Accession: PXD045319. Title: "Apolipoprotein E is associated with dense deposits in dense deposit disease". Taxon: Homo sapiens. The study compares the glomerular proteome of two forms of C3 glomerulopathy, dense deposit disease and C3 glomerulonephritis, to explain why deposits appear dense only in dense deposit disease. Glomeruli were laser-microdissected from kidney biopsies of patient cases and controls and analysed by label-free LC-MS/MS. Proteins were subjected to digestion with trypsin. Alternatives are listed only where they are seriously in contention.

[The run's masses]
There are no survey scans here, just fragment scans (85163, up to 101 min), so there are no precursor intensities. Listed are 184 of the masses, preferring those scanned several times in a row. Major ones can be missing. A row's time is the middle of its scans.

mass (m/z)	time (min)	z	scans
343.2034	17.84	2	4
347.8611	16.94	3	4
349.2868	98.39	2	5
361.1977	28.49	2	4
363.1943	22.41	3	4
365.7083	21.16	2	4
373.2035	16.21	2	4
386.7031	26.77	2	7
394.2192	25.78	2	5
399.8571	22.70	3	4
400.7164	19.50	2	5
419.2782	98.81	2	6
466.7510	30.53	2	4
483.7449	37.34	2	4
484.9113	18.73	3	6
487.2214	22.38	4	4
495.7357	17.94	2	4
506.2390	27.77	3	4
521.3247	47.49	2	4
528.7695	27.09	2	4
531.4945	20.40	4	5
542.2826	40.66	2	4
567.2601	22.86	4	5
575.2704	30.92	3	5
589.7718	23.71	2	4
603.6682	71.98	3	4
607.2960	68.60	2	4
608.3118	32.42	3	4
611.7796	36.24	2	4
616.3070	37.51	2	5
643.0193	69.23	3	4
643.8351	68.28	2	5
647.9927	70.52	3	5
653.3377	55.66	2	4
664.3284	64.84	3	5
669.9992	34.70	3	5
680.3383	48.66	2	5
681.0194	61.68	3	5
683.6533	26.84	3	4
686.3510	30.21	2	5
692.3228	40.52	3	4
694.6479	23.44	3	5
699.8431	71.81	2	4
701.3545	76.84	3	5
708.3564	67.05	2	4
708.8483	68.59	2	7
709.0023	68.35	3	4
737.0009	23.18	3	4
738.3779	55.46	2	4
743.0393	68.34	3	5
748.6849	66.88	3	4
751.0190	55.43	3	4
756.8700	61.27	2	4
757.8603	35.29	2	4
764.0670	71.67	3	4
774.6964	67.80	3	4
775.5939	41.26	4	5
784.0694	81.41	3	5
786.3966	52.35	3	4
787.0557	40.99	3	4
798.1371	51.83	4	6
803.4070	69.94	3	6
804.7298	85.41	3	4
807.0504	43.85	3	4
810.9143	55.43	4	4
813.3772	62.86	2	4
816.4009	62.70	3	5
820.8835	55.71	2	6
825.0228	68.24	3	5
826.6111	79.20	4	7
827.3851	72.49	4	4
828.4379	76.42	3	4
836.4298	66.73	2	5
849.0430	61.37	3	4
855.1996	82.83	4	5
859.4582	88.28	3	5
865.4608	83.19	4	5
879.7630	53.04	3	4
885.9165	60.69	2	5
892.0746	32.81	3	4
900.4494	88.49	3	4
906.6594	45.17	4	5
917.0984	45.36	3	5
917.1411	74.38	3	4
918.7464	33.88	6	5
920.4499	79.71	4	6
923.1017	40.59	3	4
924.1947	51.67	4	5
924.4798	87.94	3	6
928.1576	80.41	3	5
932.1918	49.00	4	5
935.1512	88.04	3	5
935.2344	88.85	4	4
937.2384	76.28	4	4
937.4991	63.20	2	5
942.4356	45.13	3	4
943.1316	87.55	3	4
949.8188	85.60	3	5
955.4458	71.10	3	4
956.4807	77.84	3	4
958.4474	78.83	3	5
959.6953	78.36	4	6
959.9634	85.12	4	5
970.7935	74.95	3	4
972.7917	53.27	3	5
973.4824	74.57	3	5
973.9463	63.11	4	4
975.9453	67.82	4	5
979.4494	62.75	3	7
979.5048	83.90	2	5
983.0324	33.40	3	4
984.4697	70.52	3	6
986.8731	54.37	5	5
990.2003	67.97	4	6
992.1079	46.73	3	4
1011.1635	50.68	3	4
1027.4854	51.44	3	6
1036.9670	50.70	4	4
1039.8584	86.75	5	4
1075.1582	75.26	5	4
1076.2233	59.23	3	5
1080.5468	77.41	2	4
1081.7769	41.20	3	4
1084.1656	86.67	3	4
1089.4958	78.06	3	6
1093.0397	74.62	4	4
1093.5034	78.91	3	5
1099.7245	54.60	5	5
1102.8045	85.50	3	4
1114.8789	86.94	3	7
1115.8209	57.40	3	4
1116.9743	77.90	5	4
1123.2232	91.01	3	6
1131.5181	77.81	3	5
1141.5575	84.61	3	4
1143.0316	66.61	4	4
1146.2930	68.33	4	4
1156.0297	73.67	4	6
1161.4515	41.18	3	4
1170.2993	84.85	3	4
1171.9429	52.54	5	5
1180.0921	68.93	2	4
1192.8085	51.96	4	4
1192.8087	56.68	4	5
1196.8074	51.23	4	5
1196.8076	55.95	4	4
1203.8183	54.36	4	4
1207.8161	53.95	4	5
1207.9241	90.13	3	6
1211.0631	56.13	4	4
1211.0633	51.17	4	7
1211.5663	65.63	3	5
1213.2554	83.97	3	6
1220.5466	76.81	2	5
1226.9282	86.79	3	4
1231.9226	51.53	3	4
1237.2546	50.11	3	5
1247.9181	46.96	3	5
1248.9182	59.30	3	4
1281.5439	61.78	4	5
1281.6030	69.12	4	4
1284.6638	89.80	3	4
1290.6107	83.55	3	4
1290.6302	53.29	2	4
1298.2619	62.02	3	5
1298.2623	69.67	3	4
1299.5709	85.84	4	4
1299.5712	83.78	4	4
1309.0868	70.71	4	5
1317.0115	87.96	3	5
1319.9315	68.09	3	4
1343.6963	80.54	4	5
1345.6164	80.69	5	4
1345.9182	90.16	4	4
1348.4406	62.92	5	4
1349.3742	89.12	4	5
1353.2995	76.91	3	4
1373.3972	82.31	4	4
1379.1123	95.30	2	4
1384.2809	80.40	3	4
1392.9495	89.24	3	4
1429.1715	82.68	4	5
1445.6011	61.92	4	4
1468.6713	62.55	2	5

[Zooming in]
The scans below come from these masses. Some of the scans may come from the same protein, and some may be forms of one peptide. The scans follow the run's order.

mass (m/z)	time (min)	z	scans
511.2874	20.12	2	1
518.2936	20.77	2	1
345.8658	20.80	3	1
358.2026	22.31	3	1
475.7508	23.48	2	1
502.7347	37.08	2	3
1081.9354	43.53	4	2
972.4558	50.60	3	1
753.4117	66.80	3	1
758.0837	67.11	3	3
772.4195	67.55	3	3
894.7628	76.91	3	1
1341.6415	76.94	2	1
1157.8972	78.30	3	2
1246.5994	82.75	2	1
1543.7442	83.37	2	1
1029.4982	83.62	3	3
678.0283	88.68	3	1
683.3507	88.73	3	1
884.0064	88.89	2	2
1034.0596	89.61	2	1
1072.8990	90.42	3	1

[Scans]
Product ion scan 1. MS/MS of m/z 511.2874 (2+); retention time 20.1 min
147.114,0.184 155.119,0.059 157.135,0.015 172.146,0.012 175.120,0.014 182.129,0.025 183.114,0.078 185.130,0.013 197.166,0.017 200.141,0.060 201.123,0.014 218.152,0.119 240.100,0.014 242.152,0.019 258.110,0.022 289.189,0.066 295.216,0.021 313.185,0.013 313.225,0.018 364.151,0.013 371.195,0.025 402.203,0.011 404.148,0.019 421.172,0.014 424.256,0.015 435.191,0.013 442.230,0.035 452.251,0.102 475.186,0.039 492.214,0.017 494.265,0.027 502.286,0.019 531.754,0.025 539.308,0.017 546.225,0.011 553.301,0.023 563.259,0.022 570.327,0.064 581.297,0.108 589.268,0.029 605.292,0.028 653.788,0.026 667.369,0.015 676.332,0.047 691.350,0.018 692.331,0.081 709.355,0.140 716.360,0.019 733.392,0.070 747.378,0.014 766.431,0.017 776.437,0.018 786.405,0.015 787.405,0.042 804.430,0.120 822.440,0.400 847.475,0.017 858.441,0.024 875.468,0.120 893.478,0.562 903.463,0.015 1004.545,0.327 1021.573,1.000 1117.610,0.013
Fragment matches:
147.114 → y1 +K
218.152 → y2 +A
289.189 → y3 +A
452.251 → y4 +Y
581.297 → y5 +E
709.355 → y6 +Q
822.440 → y7 +L
893.478 → y8 +A
200.141 → b2 +KA
313.225 → b3 +L
570.327 → b5 +QE
733.392 → b6 +Y
804.430 → b7 +A
875.468 → b8 +A
201.123 → y2-NH3
691.350 → y6-H2O
692.331 → y6-NH3
182.129 → b2-H2O
183.114 → b2-NH3
295.216 → b3-H2O
424.256 → b4-NH3
553.301 → b5-NH3
716.360 → b6-NH3
787.405 → b7-NH3
858.441 → b8-NH3
172.146 → a2
776.437 → a7
847.475 → a8
502.286 → p-H2O++
1021.573 → p
157.135 → int AL-CO
185.130 → int AL
240.100 → int QE-H2O
242.152 → int LQ
258.110 → int QE
364.151 → int EYA
371.195 → int LQE
421.172 → int QEY
435.191 → int EYAA
442.230 → int ALQE
492.214 → int QEYA
Possible identities:
1. KALQEYAAK (confidence 99%)
Protein: Complement component C6 (C6, P13671)

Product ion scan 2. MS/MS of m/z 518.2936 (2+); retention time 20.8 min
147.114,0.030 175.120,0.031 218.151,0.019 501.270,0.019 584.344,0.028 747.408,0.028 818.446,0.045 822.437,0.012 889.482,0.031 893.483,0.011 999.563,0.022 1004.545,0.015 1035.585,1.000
Relative to scan 1, this peptide measures about 14.01 Da heavier. Shared peaks include that scan's y1, y2, y7 and y8. Moved by the same mass: that scan's b5 to 584.344, b6 to 747.408, b7 to 818.446, b8 to 889.482.
Fragment matches:
147.114 → y1 +K
218.151 → y2 +A
822.437 → y7
893.483 → y8 +A
584.344 → b5
747.408 → b6 +Y
818.446 → b7 +A
889.482 → b8 +A
1035.585 → p
Possible identities:
1. K[Methyl]ALQEYAAK (confidence 90%)
Protein: Complement component C6 (C6, P13671)

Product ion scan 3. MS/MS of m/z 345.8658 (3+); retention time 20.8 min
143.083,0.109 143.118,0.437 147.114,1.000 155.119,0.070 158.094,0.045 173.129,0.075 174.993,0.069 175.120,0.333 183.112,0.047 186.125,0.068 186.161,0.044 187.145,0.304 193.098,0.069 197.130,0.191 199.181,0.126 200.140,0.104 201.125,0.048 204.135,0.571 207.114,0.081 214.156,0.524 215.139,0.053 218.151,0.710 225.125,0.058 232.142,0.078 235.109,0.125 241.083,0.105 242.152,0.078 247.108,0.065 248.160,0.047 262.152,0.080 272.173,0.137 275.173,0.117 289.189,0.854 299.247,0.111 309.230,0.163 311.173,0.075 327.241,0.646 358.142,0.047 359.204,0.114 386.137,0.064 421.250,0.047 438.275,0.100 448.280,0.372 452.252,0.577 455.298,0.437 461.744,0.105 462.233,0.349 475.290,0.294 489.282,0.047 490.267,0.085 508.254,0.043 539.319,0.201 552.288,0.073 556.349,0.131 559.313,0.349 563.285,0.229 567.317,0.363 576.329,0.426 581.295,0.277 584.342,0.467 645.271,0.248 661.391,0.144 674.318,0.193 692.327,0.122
Same neutral mass as scan 2, in a different charge state and at about the same time. Shared peaks include that scan's b5, y1 and y2.
Fragment matches:
147.114 → y1 +K
218.151 → y2 +A
289.189 → y3 +A
452.252 → y4 +Y
581.295 → y5 +E
214.156 → b2 +K[Methyl]A
327.241 → b3 +L
455.298 → b4 +Q
584.342 → b5 +E
200.140 → y2-H2O
201.125 → y2-NH3
563.285 → y5-H2O
692.327 → y6-NH3
197.130 → b2-NH3
309.230 → b3-H2O
155.119 → b3-H2O++
438.275 → b4-NH3
567.317 → b5-NH3
186.161 → a2
299.247 → a3
556.349 → a5
143.083 → int AA
207.114 → int YA-CO
235.109 → int YA
242.152 → int LQ
Possible identities:
1. K[Methyl]ALQEYAAK (confidence 90%)
Protein: Complement component C6 (C6, P13671)

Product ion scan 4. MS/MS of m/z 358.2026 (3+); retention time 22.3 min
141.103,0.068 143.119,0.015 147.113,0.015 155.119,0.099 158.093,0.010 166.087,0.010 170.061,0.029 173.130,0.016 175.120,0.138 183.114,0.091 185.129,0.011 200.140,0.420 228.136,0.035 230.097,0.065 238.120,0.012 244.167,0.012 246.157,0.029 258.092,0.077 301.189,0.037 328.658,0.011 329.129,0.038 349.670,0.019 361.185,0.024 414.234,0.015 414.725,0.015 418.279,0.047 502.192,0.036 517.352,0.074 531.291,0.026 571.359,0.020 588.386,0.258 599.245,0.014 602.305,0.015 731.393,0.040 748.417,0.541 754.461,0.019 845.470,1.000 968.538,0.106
Fragment matches:
175.120 → y1 +R
418.279 → y3 +TK[Methyl]
517.352 → y4 +V
588.386 → y5 +A
748.417 → y6 +C[Carbamidomethyl]
845.470 → y7 +P
228.136 → b2 +NI
158.093 → y1-NH3
571.359 → y5-NH3
731.393 → y6-NH3
414.234 → y7-H2O++
414.725 → y7-NH3++
200.140 → a2
230.097 → int PC[Carbamidomethyl]-CO
244.167 → int TK[Methyl]
258.092 → int PC[Carbamidomethyl]
329.129 → int PC[Carbamidomethyl]A
Possible identities:
1. NIPC[Carbamidomethyl]AVTK[Methyl]R (confidence 90%)
Protein: Complement component C6 (C6, P13671)

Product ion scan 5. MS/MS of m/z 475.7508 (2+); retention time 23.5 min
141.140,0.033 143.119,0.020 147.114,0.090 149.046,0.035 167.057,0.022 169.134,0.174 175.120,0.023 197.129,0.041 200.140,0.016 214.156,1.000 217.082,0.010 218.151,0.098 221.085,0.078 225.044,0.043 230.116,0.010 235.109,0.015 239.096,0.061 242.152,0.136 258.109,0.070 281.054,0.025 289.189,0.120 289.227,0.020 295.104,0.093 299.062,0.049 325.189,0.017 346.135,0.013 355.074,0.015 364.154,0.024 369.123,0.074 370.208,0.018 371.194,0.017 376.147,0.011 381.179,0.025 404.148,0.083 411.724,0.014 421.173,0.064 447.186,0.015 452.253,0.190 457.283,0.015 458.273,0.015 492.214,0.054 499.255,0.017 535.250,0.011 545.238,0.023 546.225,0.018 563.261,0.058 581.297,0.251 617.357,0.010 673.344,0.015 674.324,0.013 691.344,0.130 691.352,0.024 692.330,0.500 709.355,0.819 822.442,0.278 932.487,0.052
Compared with scan 1, the neutral mass is about 71.07 Da lighter. The peaks in common include scan 1's y1, y2, y3, y4, y5, y6 and y7. Shifted by that mass: that scan's b3 to 242.152 (b2 here), b5 to 499.255 (b4 here).
Fragment matches:
147.114 → y1 +K
218.151 → y2 +A
289.189 → y3 +A
452.253 → y4 +Y
581.297 → y5 +E
709.355 → y6 +Q
822.442 → y7 +L
411.724 → y7++
242.152 → b2 +[Carbamidomethyl]-AL
370.208 → b3 +Q
499.255 → b4 +E
200.140 → y2-H2O
691.344 → y6-H2O
692.330 → y6-NH3
214.156 → a2
230.116 → int QE-CO
235.109 → int YA
258.109 → int QE
364.154 → int EYA
371.194 → int LQE
421.173 → int QEY
492.214 → int QEYA
Possible identities:
1. [Carbamidomethyl]-ALQEYAAK (confidence 85%)
Protein: Complement component C6 (C6, P13671)

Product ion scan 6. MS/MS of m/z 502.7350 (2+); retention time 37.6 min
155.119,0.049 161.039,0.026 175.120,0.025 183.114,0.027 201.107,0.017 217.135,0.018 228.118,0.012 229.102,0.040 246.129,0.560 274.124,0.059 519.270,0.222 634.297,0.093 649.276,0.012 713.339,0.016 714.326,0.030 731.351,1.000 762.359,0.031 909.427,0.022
Fragment matches:
175.120 → y1 +R
519.270 → y4 +GTW
634.297 → y5 +D
731.351 → y6 +P
274.124 → b2 +C[Carbamidomethyl]L
713.339 → y6-H2O
714.326 → y6-NH3
246.129 → a2
Possible identities:
1. C[Carbamidomethyl]LPDGTWR (confidence 99%)
Protein: Complement component C6 (C6, P13671)

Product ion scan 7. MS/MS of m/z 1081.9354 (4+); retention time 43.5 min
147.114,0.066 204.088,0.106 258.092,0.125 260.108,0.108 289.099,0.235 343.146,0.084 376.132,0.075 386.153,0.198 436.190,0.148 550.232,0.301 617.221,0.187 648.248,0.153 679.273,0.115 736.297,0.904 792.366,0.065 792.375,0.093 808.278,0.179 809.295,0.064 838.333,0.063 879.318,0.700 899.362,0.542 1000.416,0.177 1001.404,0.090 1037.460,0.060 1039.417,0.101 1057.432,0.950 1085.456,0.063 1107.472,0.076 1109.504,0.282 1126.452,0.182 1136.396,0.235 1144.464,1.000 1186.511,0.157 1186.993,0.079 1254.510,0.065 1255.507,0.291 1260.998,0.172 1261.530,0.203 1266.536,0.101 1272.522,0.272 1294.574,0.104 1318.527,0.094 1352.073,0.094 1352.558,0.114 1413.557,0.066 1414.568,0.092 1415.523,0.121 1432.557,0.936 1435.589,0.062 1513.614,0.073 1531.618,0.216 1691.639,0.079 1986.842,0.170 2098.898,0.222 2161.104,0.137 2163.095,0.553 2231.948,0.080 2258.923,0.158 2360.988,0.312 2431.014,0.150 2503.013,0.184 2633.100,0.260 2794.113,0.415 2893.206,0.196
Fragment matches:
147.114 → y1 +K
436.190 → y3 +C[Carbamidomethyl]E
550.232 → y4 +N
679.273 → y5 +E
736.297 → y6 +G
899.362 → y7 +Y
1000.416 → y8 +T
1057.432 → y9 +G
1144.464 → y10 +S
1272.522 → y11 +Q
1432.557 → y12 +C[Carbamidomethyl]
1531.618 → y13 +V
1691.639 → y14 +C[Carbamidomethyl]
1126.452 → y19++
648.248 → b5
808.278 → b6 +C[Carbamidomethyl]
879.318 → b7 +A
1136.396 → b9 +PC[Carbamidomethyl]
838.333 → b14++
1986.842 → b17 +PTL
2231.948 → b20 +SGT
2360.988 → b21 +E
1260.998 → b22++ +C[Carbamidomethyl]
2794.113 → b24 +LC[Carbamidomethyl]
2893.206 → b25 +V
1039.417 → y9-H2O
1254.510 → y11-H2O
1255.507 → y11-NH3
1415.523 → y12-NH3
1513.614 → y13-H2O
2633.100 → y23-NH3
1107.472 → b20-H2O++
2503.013 → b22-H2O
258.092 → int PC[Carbamidomethyl]
260.108 → int C[Carbamidomethyl]V
289.099 → int C[Carbamidomethyl]Q
376.132 → int C[Carbamidomethyl]QS
386.153 → int PC[Carbamidomethyl]Q
617.221 → int PC[Carbamidomethyl]QC[Carbamidomethyl]A
Possible identities:
1. FDPC[Carbamidomethyl]QC[Carbamidomethyl]APC[Carbamidomethyl]PNN[Deamidated]GRPTLSGTEC[Carbamidomethyl]LC[Carbamidomethyl]VC[Carbamidomethyl]QSGTYGENC[Carbamidomethyl]EK (confidence 65%)
2. FDPC[Carbamidomethyl]QC[Carbamidomethyl]APC[Carbamidomethyl]PNNGR[Deamidated]PTLSGTEC[Carbamidomethyl]LC[Carbamidomethyl]VC[Carbamidomethyl]QSGTYGENC[Carbamidomethyl]EK (confidence 20%)
3. FDPC[Carbamidomethyl]QC[Carbamidomethyl]APC[Carbamidomethyl]PN[Deamidated]NGRPTLSGTEC[Carbamidomethyl]LC[Carbamidomethyl]VC[Carbamidomethyl]QSGTYGENC[Carbamidomethyl]EK (confidence 10%)
Protein: Complement component C6 (C6, P13671)

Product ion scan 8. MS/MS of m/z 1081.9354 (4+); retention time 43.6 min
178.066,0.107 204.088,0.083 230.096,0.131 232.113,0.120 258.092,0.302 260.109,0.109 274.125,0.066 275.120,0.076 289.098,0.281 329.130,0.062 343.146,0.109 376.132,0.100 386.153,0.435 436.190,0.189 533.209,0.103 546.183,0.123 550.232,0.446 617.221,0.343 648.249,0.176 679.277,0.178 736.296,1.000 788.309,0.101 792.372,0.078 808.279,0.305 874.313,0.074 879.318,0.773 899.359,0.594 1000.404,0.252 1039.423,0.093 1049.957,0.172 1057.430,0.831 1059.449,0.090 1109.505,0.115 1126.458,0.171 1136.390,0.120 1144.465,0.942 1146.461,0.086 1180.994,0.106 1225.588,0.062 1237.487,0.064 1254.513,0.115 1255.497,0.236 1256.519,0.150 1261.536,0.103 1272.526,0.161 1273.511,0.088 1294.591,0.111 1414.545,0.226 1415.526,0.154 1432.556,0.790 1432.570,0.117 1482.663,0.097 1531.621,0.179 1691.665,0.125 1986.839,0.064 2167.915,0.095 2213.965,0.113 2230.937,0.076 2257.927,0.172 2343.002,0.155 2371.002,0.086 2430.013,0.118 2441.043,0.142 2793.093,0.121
Fragment matches:
436.190 → y3 +C[Carbamidomethyl]EK
550.232 → y4 +N
679.277 → y5 +E
736.296 → y6 +G
899.359 → y7 +Y
1000.404 → y8 +T
1057.430 → y9 +G
1144.465 → y10 +S
1272.526 → y11 +Q
1432.556 → y12 +C[Carbamidomethyl]
1531.621 → y13 +V
1691.665 → y14 +C[Carbamidomethyl]
1126.458 → y19++
648.249 → b5
808.279 → b6 +C[Carbamidomethyl]
879.318 → b7 +A
1136.390 → b9 +PC[Carbamidomethyl]
1986.839 → b17
1180.994 → b21++
533.209 → y4-NH3
1039.423 → y9-H2O
1254.513 → y11-H2O
1255.497 → y11-NH3
1414.545 → y12-H2O
1415.526 → y12-NH3
2343.002 → b21-H2O
230.096 → int PC[Carbamidomethyl]-CO
232.113 → int C[Carbamidomethyl]V-CO
258.092 → int PC[Carbamidomethyl]
260.109 → int C[Carbamidomethyl]V
274.125 → int C[Carbamidomethyl]L
289.098 → int C[Carbamidomethyl]Q
329.130 → int C[Carbamidomethyl]AP
376.132 → int C[Carbamidomethyl]QS
386.153 → int PC[Carbamidomethyl]Q
546.183 → int PC[Carbamidomethyl]QC[Carbamidomethyl]
617.221 → int PC[Carbamidomethyl]QC[Carbamidomethyl]A
Possible identities:
1. FDPC[Carbamidomethyl]QC[Carbamidomethyl]APC[Carbamidomethyl]PNN[Deamidated]GRPTLSGTEC[Carbamidomethyl]LC[Carbamidomethyl]VC[Carbamidomethyl]QSGTYGENC[Carbamidomethyl]EK (confidence 45%)
2. FDPC[Carbamidomethyl]QC[Carbamidomethyl]APC[Carbamidomethyl]PNNGR[Deamidated]PTLSGTEC[Carbamidomethyl]LC[Carbamidomethyl]VC[Carbamidomethyl]QSGTYGENC[Carbamidomethyl]EK (confidence 35%)
3. FDPC[Carbamidomethyl]QC[Carbamidomethyl]APC[Carbamidomethyl]PN[Deamidated]NGRPTLSGTEC[Carbamidomethyl]LC[Carbamidomethyl]VC[Carbamidomethyl]QSGTYGENC[Carbamidomethyl]EK (confidence 10%)
Protein: Complement component C6 (C6, P13671)

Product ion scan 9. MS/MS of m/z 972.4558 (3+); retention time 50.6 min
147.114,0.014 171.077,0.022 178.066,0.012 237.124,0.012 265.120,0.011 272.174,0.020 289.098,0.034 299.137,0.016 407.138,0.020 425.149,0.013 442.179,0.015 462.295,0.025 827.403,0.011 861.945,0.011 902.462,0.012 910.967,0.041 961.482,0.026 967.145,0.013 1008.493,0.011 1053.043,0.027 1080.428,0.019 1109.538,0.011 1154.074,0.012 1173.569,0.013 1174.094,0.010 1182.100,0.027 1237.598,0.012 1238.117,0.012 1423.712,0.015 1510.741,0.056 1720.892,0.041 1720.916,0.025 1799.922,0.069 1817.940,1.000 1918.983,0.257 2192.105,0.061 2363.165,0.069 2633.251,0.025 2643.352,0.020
Fragment matches:
147.114 → y1 +K
462.295 → y4 +TLT
1008.493 → y8
1109.538 → y9 +T
1423.712 → y12 +NSL
1510.741 → y13 +S
1720.892 → y15 +PI
1817.940 → y16 +P
1918.983 → y17 +T
1053.043 → y18++ +W
2192.105 → y19 +S
2363.165 → y21 +GN
1182.100 → y21++
265.120 → b2 +YT
425.149 → b3 +C[Carbamidomethyl]
1799.922 → y16-H2O
1173.569 → y21-NH3++
1237.598 → y22-NH3++
2633.251 → y23-H2O
407.138 → b3-H2O
1080.428 → b9-H2O
237.124 → a2
289.098 → int C[Carbamidomethyl]Q
Possible identities:
1. YTC[Carbamidomethyl]QGNSWTPPISNSLTC[Carbamidomethyl]EK[Methyl]DTLTK (confidence 65%)
2. YTC[Carbamidomethyl]QGNSWTPPISNSLTC[Carbamidomethyl]E[Methyl]KDTLTK (confidence 15%)
3. YTC[Carbamidomethyl]QGNSWTPPISNSLTC[Carbamidomethyl]EKD[Methyl]TLTK (confidence 10%)
Protein: Complement component C6 (C6, P13671)

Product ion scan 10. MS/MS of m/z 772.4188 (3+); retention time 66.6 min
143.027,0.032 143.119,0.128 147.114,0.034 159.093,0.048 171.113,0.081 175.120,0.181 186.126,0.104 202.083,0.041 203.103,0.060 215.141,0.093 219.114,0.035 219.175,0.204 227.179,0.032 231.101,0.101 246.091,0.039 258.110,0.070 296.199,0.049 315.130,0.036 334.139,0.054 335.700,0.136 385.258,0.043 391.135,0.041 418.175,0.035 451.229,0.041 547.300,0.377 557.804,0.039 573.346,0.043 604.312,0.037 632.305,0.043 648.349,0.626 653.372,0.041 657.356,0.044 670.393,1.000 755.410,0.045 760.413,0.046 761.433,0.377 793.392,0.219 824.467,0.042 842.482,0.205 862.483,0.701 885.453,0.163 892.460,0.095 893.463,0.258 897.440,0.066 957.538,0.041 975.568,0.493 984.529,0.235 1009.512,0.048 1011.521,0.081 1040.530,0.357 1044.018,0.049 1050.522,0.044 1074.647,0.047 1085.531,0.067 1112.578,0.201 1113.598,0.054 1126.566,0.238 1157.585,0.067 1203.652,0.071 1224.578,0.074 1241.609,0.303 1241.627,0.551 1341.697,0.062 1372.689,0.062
Fragment matches: -
Possible identities: not identified

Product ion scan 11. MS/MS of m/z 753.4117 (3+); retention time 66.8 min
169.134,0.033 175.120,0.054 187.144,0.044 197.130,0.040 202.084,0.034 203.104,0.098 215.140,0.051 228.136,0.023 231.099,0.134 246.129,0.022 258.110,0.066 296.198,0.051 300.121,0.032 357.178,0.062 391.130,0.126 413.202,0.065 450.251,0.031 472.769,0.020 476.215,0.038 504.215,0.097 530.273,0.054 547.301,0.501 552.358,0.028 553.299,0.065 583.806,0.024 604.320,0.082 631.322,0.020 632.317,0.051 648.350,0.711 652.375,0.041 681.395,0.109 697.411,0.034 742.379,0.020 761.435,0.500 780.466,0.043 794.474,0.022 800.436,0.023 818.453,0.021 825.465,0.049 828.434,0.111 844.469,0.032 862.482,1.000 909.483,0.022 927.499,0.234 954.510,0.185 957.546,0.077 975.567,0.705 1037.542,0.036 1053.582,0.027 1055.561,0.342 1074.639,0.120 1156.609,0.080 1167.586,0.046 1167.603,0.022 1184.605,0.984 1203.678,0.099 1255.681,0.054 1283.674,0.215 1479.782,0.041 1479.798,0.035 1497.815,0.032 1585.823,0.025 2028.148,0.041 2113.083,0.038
Fragment matches:
175.120 → y1 +R
450.251 → y3 +FQ
547.301 → y4 +P
648.350 → y5 +T
761.435 → y6 +I
862.482 → y7 +T
975.567 → y8 +L
1074.639 → y9 +V
1203.678 → y10 +E
2028.148 → y17
231.099 → b2 +TE
391.130 → b3 +C[Carbamidomethyl]
504.215 → b4 +I
632.317 → b5 +K
828.434 → b7 +PV
927.499 → b8 +V
1055.561 → b9 +Q
1184.605 → b10 +E
1283.674 → b11 +V
1497.815 → b13 +LT
530.273 → y4-NH3
631.322 → y5-NH3
844.469 → y7-H2O
909.483 → b8-H2O
1037.542 → b9-H2O
1167.586 → b10-NH3
583.806 → b10-H2O++
1479.798 → b13-H2O
203.104 → a2
604.320 → a5
800.436 → a7
1156.609 → a10
1255.681 → a11
169.134 → int PV-CO
187.144 → int LT-CO
197.130 → int PV
215.140 → int LT
228.136 → int VQ
258.110 → int QE
296.198 → int PVV
357.178 → int VQE
553.299 → int PVVQE
652.375 → int PVVQEV
Possible identities:
1. TEC[Carbamidomethyl]IKPVVQEVLTITPFQR (confidence 99%)
Protein: Complement component C6 (C6, P13671)

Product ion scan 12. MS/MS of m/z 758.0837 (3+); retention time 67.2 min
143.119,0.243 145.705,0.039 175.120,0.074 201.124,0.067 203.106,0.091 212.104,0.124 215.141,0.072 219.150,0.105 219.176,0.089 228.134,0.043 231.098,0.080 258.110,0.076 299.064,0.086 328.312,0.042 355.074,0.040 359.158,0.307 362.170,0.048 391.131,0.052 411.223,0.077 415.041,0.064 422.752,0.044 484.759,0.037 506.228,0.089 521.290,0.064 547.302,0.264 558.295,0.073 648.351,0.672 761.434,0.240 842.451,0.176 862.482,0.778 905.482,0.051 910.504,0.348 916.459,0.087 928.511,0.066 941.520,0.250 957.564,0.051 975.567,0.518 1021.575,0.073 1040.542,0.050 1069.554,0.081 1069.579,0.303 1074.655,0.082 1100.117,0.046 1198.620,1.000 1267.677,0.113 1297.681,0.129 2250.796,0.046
Against scan 11, the neutral mass is about 14.02 Da heavier. The peaks in common include that scan's b2, b3, y1, y4, y5, y6, y7 and y8. Shifted by that mass: that scan's b7 to 842.451, b8 to 941.520, b9 to 1069.579, b10 to 1198.620, b11 to 1297.681.
Fragment matches:
175.120 → y1 +R
547.302 → y4 +PFQ
648.351 → y5 +T
761.434 → y6 +I
862.482 → y7 +T
975.567 → y8 +L
1021.575 → y17++
231.098 → b2 +TE
391.131 → b3 +C[Carbamidomethyl]
842.451 → b7
941.520 → b8 +V
1069.579 → b9 +Q
1198.620 → b10 +E
1297.681 → b11 +V
957.564 → y8-H2O
203.106 → a2
215.141 → int LT
228.134 → int VQ
258.110 → int QE
Possible identities:
1. TEC[Carbamidomethyl]IK[Methyl]PVVQEVLTITPFQR (confidence 85%)
Protein: Complement component C6 (C6, P13671)

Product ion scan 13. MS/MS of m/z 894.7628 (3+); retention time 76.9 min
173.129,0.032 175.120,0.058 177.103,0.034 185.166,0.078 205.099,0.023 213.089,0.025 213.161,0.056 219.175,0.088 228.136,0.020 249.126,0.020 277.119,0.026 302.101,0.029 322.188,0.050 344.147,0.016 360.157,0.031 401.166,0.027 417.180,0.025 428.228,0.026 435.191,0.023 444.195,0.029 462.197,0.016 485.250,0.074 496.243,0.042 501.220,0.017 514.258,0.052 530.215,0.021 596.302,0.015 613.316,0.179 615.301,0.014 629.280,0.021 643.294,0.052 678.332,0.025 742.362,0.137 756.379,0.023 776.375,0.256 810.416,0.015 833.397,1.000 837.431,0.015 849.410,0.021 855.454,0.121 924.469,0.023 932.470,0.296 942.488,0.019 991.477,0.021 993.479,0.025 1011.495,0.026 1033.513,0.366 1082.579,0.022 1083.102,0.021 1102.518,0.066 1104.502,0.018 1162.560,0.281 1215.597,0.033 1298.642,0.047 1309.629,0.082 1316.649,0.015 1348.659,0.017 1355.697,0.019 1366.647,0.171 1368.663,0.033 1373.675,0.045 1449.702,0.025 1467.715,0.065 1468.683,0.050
Fragment matches:
175.120 → y1 +R
322.188 → y2 +F
485.250 → y3 +Y
776.375 → y5 +YQ
833.397 → y6 +G
932.470 → y7 +V
1033.513 → y8 +T
1162.560 → y9 +E
1309.629 → y10 +F
1366.647 → y11 +G
1467.715 → y12 +T
213.161 → b2 +LV
514.258 → b5 +GED
613.316 → b6 +V
742.362 → b7 +E
855.454 → b8 +I
942.488 → b9 +S
1102.518 → b10 +C[Carbamidomethyl]
1215.597 → b11 +L
1316.649 → b12 +T
1373.675 → b13 +G
1348.659 → y11-H2O
1449.702 → y12-H2O
496.243 → b5-H2O
837.431 → b8-H2O
924.469 → b9-H2O
1298.642 → b12-H2O
185.166 → a2
177.103 → int GF-CO
205.099 → int GF
249.126 → int FE-CO
277.119 → int FE
302.101 → int GED
344.147 → int EDV
401.166 → int VGED
435.191 → int TGFE
Possible identities:
1. LVGEDVEISC[Carbamidomethyl]LTGFETVGYQYFR (confidence 99%)
Protein: Complement component C6 (C6, P13671)

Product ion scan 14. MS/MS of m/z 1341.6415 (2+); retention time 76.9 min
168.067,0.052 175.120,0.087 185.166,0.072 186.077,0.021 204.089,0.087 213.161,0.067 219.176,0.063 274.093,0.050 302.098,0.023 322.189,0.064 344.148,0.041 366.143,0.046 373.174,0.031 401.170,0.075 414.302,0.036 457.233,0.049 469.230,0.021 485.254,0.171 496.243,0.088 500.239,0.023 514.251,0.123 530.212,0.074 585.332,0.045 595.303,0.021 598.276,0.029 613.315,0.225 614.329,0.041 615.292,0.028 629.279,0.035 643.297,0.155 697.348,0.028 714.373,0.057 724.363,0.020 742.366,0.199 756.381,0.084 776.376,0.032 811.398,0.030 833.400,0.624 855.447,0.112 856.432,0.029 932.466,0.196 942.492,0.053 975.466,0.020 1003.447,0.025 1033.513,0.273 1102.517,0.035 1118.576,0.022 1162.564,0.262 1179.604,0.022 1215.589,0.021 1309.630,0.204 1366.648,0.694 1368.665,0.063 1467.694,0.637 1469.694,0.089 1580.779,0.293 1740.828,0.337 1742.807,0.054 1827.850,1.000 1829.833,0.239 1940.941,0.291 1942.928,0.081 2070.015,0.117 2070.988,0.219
Same neutral mass as scan 13, at another charge and at about the same time. Shared peaks include that scan's y5, y6, y7, y8, y9, y10, y11 and y12.
Fragment matches:
175.120 → y1 +R
322.189 → y2 +F
485.254 → y3 +Y
776.376 → y5 +YQ
833.400 → y6 +G
932.466 → y7 +V
1033.513 → y8 +T
1162.564 → y9 +E
1309.630 → y10 +F
1366.648 → y11 +G
1467.694 → y12 +T
1580.779 → y13 +L
1740.828 → y14 +C[Carbamidomethyl]
1827.850 → y15 +S
1940.941 → y16 +I
213.161 → b2 +LV
514.251 → b5 +GED
613.315 → b6 +V
742.366 → b7 +E
855.447 → b8 +I
942.492 → b9 +S
1102.517 → b10 +C[Carbamidomethyl]
1215.589 → b11 +L
2070.015 → b19
496.243 → b5-H2O
595.303 → b6-H2O
724.363 → b7-H2O
185.166 → a2
714.373 → a7
302.098 → int GED
344.148 → int EDV
401.170 → int VGED
457.233 → int DVEI
Possible identities:
1. LVGEDVEISC[Carbamidomethyl]LTGFETVGYQYFR (confidence 99%)
Protein: Complement component C6 (C6, P13671)

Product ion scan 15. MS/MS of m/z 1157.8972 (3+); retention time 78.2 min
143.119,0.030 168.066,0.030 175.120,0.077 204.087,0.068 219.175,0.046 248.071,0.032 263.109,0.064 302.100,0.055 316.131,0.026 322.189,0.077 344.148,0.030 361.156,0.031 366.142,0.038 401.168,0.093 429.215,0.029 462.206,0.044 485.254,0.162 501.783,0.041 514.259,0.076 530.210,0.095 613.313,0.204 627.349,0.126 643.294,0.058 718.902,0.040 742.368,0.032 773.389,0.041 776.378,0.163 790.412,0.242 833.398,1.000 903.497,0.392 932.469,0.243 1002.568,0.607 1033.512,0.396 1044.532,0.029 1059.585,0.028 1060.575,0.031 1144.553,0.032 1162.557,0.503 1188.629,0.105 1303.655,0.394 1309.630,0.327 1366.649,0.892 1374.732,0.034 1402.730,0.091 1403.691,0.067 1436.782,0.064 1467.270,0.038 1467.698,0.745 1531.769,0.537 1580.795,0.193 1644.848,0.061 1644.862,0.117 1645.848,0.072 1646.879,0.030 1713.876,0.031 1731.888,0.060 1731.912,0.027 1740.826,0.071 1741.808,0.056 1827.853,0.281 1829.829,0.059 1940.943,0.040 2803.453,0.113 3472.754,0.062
Relative to scan 14, this peptide measures about 789.40 Da heavier. Shared peaks include scan 14's y9, y10, y11, y12, y13, y14, y15 and y16. Shifted by that mass: that scan's b2 to 1002.568 (b8 here), b5 to 1303.655 (b11 here), b6 to 1402.730 (b12 here), b7 to 1531.769 (b13 here), b8 to 1644.848 (b14 here).
Fragment matches:
175.120 → y1 +R
322.189 → y2 +F
485.254 → y3 +Y
613.313 → y4 +Q
776.378 → y5 +Y
833.398 → y6 +G
932.469 → y7 +V
1033.512 → y8 +T
1162.557 → y9 +E
1309.630 → y10 +F
1366.649 → y11 +G
1467.698 → y12 +T
1580.795 → y13 +L
1740.826 → y14 +C[Carbamidomethyl]
1827.853 → y15 +S
1940.943 → y16 +I
514.259 → b4
627.349 → b5 +L
790.412 → b6 +Y
903.497 → b7 +L
1002.568 → b8 +V
501.783 → b8++
1059.585 → b9 +G
1188.629 → b10 +E
1303.655 → b11 +D
1402.730 → b12 +V
1531.769 → b13 +E
1644.848 → b14 +I
1731.888 → b15 +S
1144.553 → y9-H2O
773.389 → b6-NH3
1713.876 → b15-H2O
1044.532 → b18-H2O++
1374.732 → a12
248.071 → int SC[Carbamidomethyl]
302.100 → int GED
344.148 → int EDV
361.156 → int ISC[Carbamidomethyl]
401.168 → int VGED
462.206 → int SC[Carbamidomethyl]LT
1645.848 → b14 M+1
Possible identities:
1. NEK[Methyl]QLYLVGEDVEISC[Carbamidomethyl]LTGFETVGYQYFR (confidence 75%)
2. NE[Methyl]KQLYLVGEDVEISC[Carbamidomethyl]LTGFETVGYQYFR (confidence 15%)
Protein: Complement component C6 (C6, P13671)

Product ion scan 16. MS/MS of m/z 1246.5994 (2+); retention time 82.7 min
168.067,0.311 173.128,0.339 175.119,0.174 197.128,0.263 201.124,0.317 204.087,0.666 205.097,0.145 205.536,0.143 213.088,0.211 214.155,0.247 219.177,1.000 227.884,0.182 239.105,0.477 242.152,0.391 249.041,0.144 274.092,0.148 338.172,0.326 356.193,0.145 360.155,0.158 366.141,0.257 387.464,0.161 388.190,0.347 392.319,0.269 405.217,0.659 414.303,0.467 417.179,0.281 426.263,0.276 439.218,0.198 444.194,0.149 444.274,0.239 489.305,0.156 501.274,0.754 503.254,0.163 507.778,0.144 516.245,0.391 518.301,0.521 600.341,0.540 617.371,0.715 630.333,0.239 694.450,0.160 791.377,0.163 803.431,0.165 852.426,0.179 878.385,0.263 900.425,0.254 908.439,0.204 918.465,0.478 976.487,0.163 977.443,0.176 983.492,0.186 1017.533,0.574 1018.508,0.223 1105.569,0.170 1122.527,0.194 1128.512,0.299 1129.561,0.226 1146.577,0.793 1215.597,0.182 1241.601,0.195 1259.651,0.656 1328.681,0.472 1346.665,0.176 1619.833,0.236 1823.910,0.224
Fragment matches:
239.105 → y2 +GY
338.172 → y3 +V
439.218 → y4 +T
242.152 → b2 +QL
405.217 → b3 +Y
518.301 → b4 +L
617.371 → b5 +V
803.431 → b7 +GE
918.465 → b8 +D
1017.533 → b9 +V
1146.577 → b10 +E
1259.651 → b11 +I
1619.833 → b14 +SC[Carbamidomethyl]L
1128.512 → y10-H2O
388.190 → b3-NH3
501.274 → b4-NH3
600.341 → b5-NH3
1129.561 → b10-NH3
1328.681 → b12-H2O
214.155 → a2
173.128 → int IS-CO
201.124 → int IS
205.097 → int GF
Possible identities:
1. QLYLVGEDVEISC[Carbamidomethyl]LTGFETVGY (confidence 99%)
Protein: Complement component C6 (C6, P13671)

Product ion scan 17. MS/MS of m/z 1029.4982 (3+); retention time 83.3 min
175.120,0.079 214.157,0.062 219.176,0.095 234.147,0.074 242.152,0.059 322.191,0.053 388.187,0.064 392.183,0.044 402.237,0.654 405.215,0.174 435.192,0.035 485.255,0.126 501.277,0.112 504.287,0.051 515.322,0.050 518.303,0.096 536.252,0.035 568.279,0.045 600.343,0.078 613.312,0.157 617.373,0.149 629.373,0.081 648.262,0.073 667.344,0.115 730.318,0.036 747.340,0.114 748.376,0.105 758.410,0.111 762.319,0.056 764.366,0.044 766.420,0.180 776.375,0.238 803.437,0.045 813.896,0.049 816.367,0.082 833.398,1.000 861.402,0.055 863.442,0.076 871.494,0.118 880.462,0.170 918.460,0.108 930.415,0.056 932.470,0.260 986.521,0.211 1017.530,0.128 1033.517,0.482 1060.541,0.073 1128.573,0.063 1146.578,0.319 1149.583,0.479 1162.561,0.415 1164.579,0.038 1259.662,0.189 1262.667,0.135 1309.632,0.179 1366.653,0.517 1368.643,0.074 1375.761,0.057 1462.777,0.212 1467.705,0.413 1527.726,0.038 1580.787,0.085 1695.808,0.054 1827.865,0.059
Against scan 14, this peptide measures about 404.20 Da heavier. Recurring here: that scan's y7, y8, y9, y10, y11, y12, y13 and y15. Moved by the same mass: that scan's b2 to 617.373 (b5 here), b5 to 918.460 (b8 here), b6 to 1017.530 (b9 here), b7 to 1146.578 (b10 here), b8 to 1259.662 (b11 here).
Fragment matches:
175.120 → y1 +R
322.191 → y2 +F
485.255 → y3 +Y
613.312 → y4 +Q
776.375 → y5 +Y
833.398 → y6 +G
932.470 → y7 +V
1033.517 → y8 +T
1162.561 → y9 +E
1309.632 → y10 +F
1366.653 → y11 +G
1467.705 → y12 +T
1580.787 → y13 +L
1827.865 → y15 +SC[Carbamidomethyl]
242.152 → b2 +QL
405.215 → b3 +Y
518.303 → b4 +L
617.373 → b5 +V
803.437 → b7 +GE
918.460 → b8 +D
1017.530 → b9 +V
1146.578 → b10 +E
1259.662 → b11 +I
816.367 → y6-NH3
388.187 → b3-NH3
501.277 → b4-NH3
600.343 → b5-NH3
1128.573 → b10-H2O
214.157 → a2
435.192 → int TGFE
Possible identities:
1. QLYLVGEDVEISC[Carbamidomethyl]LTGFETVGYQYFR (confidence 99%)
Protein: Complement component C6 (C6, P13671)
Apparently also in the isolation window: VYGSFLVNPESGYNVSLLYDLENLPASK, 3+, precursor 1030.19. Ions: y2 234.147, y4 402.237, y5 515.322, y7 758.410, b7 766.420, y8 871.494, b8 880.462, y9 986.521, y10 1149.583, y11 1262.667, y12 1375.761, b14 1527.726

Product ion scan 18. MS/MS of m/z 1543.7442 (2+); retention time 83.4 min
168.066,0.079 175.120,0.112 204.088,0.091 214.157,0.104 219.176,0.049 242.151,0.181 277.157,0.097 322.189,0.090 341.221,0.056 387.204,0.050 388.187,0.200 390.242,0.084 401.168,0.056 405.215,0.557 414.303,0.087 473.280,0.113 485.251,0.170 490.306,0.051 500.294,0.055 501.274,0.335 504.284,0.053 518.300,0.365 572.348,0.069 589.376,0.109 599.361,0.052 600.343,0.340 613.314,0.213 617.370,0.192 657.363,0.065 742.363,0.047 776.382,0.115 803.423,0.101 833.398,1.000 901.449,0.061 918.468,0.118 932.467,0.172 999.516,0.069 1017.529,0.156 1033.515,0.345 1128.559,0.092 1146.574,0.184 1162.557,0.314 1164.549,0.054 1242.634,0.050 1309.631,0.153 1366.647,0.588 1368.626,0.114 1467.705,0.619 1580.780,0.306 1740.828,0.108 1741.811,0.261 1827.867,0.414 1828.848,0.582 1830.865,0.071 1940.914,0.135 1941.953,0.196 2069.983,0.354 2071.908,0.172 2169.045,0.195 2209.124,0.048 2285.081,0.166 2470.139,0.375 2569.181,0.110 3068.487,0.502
Same neutral mass as scan 17, at another charge and at about the same time. Recurring here: scan 17's y7, y8, y9, y10, y11, y12, y13 and y15.
Fragment matches:
175.120 → y1 +R
322.189 → y2 +F
485.251 → y3 +Y
613.314 → y4 +Q
776.382 → y5 +Y
833.398 → y6 +G
932.467 → y7 +V
1033.515 → y8 +T
1162.557 → y9 +E
1309.631 → y10 +F
1366.647 → y11 +G
1467.705 → y12 +T
1580.780 → y13 +L
1740.828 → y14 +C[Carbamidomethyl]
1827.867 → y15 +S
1940.914 → y16 +I
2069.983 → y17 +E
2169.045 → y18 +V
2470.139 → y21 +GED
2569.181 → y22 +V
242.151 → b2 +QL
405.215 → b3 +Y
518.300 → b4 +L
617.370 → b5 +V
918.468 → b8 +GED
1017.529 → b9 +V
1146.574 → b10 +E
387.204 → b3-H2O
388.187 → b3-NH3
500.294 → b4-H2O
501.274 → b4-NH3
599.361 → b5-H2O
600.343 → b5-NH3
657.363 → b6-NH3
999.516 → b9-H2O
1128.559 → b10-H2O
1242.634 → b11-NH3
214.157 → a2
490.306 → a4
589.376 → a5
277.157 → int LY
390.242 → int LYL
401.168 → int VGED
Possible identities:
1. QLYLVGEDVEISC[Carbamidomethyl]LTGFETVGYQYFR (confidence 99%)
Protein: Complement component C6 (C6, P13671)

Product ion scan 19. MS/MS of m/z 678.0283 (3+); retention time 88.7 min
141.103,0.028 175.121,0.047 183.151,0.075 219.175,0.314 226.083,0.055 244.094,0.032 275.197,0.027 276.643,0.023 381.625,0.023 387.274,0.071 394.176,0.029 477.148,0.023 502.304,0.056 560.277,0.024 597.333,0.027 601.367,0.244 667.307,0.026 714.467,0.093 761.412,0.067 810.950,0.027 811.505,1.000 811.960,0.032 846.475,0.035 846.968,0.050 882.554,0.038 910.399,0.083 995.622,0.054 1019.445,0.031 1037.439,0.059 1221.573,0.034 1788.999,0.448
Fragment matches:
175.121 → y1 +R
387.274 → y3 +LV
502.304 → y4 +D
601.367 → y5 +V
811.505 → y7 +PI
882.554 → y8 +A
995.622 → y9 +L
761.412 → y13++
810.950 → y14++ +V
846.475 → y15++ +A
1788.999 → y16 +P
244.094 → b2 +EN
1037.439 → b9
1221.573 → b11 +LA
226.083 → b2-H2O
394.176 → b4-H2O
1019.445 → b9-H2O
Possible identities:
1. ENPAVIDFELAPIVDLVR + a sodium ion in place of a proton (+21.982 Da) (site open) (confidence 90%)
Protein: Complement component C6 (C6, P13671)

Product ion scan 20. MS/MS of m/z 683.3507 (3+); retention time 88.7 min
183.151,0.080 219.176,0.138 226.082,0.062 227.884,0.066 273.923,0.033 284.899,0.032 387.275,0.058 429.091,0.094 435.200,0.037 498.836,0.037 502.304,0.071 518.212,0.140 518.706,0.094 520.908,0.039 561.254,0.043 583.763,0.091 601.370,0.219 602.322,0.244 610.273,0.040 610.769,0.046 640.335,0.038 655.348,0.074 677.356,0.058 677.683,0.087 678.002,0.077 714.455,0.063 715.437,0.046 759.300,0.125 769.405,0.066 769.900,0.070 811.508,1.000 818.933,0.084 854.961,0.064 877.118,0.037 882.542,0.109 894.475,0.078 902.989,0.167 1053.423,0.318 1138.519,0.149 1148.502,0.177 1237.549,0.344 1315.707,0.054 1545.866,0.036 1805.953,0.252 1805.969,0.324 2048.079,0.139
Compared with scan 19, the neutral mass is about 15.97 Da heavier. Shared peaks include that scan's y3, y4, y5, y7 and y8. Moved by the same mass, divided by the ion's charge: that scan's b9 to 1053.423, b11 to 1237.549, y13++ to 769.405, y14++ to 818.933.
Fragment matches:
387.275 → y3 +LVR
502.304 → y4 +D
601.370 → y5 +V
714.455 → y6 +I
811.508 → y7 +P
882.542 → y8 +A
655.348 → y11++ +FE[Cation:Ca]L
769.405 → y13++ +ID
818.933 → y14++ +V
902.989 → y16++ +PA
602.322 → y16+++
1053.423 → b9
1237.549 → b11 +LA
894.475 → y16-NH3++
226.082 → b2-H2O
1148.502 → b10-H2O
677.356 → p-H2O+++
677.683 → p-NH3+++
769.900 → y13++ M+1
Possible identities:
1. ENPAVIDFELAPIVDLVR with a calcium ion in place of two protons (+37.947 Da) (unlocalised) (confidence 90%)
Protein: Complement component C6 (C6, P13671)

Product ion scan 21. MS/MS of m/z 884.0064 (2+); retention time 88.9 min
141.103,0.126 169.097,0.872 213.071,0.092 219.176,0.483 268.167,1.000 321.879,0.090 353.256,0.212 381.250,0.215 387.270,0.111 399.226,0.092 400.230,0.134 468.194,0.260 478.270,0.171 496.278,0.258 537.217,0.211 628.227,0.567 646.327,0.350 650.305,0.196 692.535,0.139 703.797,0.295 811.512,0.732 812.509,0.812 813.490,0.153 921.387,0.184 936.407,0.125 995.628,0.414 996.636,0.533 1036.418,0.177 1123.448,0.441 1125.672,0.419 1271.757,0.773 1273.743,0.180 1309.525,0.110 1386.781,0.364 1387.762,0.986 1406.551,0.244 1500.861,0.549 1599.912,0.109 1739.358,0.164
Compared with scan 19, the neutral mass is about 265.06 Da lighter. The peaks in common include scan 19's y3, y7 and y9.
Fragment matches:
387.270 → y3 +LVR
811.512 → y7
995.628 → y9 +LA
1271.757 → y11 +FE
1386.781 → y12 +D
169.097 → b2 +PA
268.167 → b3 +V
381.250 → b4 +I
496.278 → b5 +D
478.270 → b5-H2O
141.103 → a2
353.256 → a4
399.226 → int AVID
Possible identities:
1. PAVIDFELAPIVDLVR (confidence 90%)
Protein: Complement component C6 (C6, P13671)

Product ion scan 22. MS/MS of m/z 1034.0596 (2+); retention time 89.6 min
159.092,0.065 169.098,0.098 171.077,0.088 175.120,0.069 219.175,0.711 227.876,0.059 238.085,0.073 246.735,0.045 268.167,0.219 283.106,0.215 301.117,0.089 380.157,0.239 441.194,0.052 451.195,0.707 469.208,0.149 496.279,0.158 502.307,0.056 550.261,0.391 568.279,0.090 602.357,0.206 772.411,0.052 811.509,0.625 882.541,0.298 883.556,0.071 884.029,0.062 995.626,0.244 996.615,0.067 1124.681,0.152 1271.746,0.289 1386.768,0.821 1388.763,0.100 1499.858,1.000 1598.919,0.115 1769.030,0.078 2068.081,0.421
Fragment matches:
175.120 → y1 +R
502.307 → y4 +DLV
811.509 → y7 +PIV
882.541 → y8 +A
995.626 → y9 +L
1124.681 → y10 +E
1271.746 → y11 +F
1386.768 → y12 +D
1499.858 → y13 +I
1598.919 → y14 +V
884.029 → y16++ +PA
301.117 → b2 +E[Carbamidomethyl]N
469.208 → b4 +PA
568.279 → b5 +V
283.106 → b2-H2O
380.157 → b3-H2O
451.195 → b4-H2O
550.261 → b5-H2O
169.098 → int PA
268.167 → int PAV
496.279 → int PAVID
Possible identities:
1. E[Carbamidomethyl]NPAVIDFELAPIVDLVR (confidence 40%)
2. [Carbamidomethyl]-ENPAVIDFELAPIVDLVR (confidence 15%)
Protein: Complement component C6 (C6, P13671), if the peptide is right

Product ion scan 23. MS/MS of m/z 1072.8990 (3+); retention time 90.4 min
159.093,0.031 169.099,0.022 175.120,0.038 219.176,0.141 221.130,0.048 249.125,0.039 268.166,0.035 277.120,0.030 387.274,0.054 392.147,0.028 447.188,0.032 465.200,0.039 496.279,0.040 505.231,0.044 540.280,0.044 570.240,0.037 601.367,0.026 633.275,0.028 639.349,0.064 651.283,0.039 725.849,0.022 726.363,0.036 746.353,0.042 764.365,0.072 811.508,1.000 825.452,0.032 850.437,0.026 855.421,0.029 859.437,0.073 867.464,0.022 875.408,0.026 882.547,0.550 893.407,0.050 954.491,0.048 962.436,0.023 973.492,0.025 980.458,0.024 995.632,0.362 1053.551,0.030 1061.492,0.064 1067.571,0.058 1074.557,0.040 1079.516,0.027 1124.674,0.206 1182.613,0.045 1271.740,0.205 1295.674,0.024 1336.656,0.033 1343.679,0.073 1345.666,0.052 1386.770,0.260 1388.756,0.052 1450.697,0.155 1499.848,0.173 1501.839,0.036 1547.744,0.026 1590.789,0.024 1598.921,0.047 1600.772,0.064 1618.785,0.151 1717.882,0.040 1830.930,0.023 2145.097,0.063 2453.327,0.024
Against scan 21, this peptide measures about 1449.68 Da heavier. The peaks in common include that scan's y3, y7, y9, y11 and y12. Moved by the same mass: scan 21's b2 to 1618.785 (b14 here), b4 to 1830.930 (b16 here).
Fragment matches:
175.120 → y1 +R
387.274 → y3 +LV
601.367 → y5 +VD
811.508 → y7 +PI
882.547 → y8 +A
995.632 → y9 +L
1124.674 → y10 +E
1271.740 → y11 +F
1386.770 → y12 +D
1499.848 → y13 +I
1598.921 → y14 +V
2453.327 → y22
249.125 → b2 +TF
465.200 → b4 +SE
651.283 → b5 +W
764.365 → b6 +L
893.407 → b7 +E
1079.516 → b9 +SV
1336.656 → b11 +KE
1450.697 → b12 +N
725.849 → b12++
1547.744 → b13 +P
1618.785 → b14 +A
859.437 → b15++ +V
1830.930 → b16 +I
973.492 → b17++ +D
447.188 → b4-H2O
633.275 → b5-H2O
746.353 → b6-H2O
875.408 → b7-H2O
962.436 → b8-H2O
1061.492 → b9-H2O
1600.772 → b14-H2O
221.130 → a2
1590.789 → a14
169.099 → int PA
268.166 → int PAV
277.120 → int FE
392.147 → int DFE
496.279 → int PAVID
505.231 → int IDFE
159.093 → imm. W
Possible identities:
1. TFSEWLESVKENPAVIDFELAPIVDLVR (confidence 99%)
Protein: Complement component C6 (C6, P13671)

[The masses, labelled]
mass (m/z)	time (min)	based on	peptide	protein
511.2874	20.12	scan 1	KALQEYAAK	C6
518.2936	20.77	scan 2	K[Methyl]ALQEYAAK	C6
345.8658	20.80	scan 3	K[Methyl]ALQEYAAK	C6
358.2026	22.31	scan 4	NIPC[Carbamidomethyl]AVTK[Methyl]R	C6
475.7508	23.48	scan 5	[Carbamidomethyl]-ALQEYAAK	C6
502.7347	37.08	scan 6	C[Carbamidomethyl]LPDGTWR	C6
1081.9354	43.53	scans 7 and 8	FDPC[Carbamidomethyl]QC[Carbamidomethyl]APC[Carbamidomethyl]PNN[Deamidated]GRPTLSGTEC[Carbamidomethyl]LC[Carbamidomethyl]VC[Carbamidomethyl]QSGTYGENC[Carbamidomethyl]EK (site uncertain)	C6
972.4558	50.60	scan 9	YTC[Carbamidomethyl]QGNSWTPPISNSLTC[Carbamidomethyl]EK[Methyl]DTLTK (site uncertain)	C6
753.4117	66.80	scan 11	TEC[Carbamidomethyl]IKPVVQEVLTITPFQR	C6
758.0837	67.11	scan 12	TEC[Carbamidomethyl]IK[Methyl]PVVQEVLTITPFQR	C6
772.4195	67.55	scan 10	unlabelled	-
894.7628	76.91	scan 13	LVGEDVEISC[Carbamidomethyl]LTGFETVGYQYFR	C6
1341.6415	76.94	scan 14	LVGEDVEISC[Carbamidomethyl]LTGFETVGYQYFR	C6
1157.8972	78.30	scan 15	NEK[Methyl]QLYLVGEDVEISC[Carbamidomethyl]LTGFETVGYQYFR (site uncertain)	C6
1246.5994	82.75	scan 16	QLYLVGEDVEISC[Carbamidomethyl]LTGFETVGY	C6
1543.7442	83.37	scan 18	QLYLVGEDVEISC[Carbamidomethyl]LTGFETVGYQYFR	C6
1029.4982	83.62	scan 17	QLYLVGEDVEISC[Carbamidomethyl]LTGFETVGYQYFR	C6
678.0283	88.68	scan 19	ENPAVIDFELAPIVDLVR and a sodium ion in place of a proton (+21.982 Da), position not fixed by the fragments	C6
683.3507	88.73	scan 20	ENPAVIDFELAPIVDLVR, carrying a calcium ion in place of two protons (+37.947 Da) at an undetermined site	C6
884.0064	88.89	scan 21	PAVIDFELAPIVDLVR	C6
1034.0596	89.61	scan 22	E[Carbamidomethyl]NPAVIDFELAPIVDLVR (only a guess)	C6, if the peptide is right
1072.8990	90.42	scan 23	TFSEWLESVKENPAVIDFELAPIVDLVR	C6

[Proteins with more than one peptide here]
- Scans 1, 2, 3, 4, 5, 6, 7, 8, 9, 11, 12, 13, 14, 15, 16, 17, 18, 19, 20, 21 and 23: 14 peptides of Complement component C6 (C6, P13671). These scans cover residues 468-504, 509-554, 657-693, 702-720 and 744-768 of its 934 residues. Scan 22 may belong here too.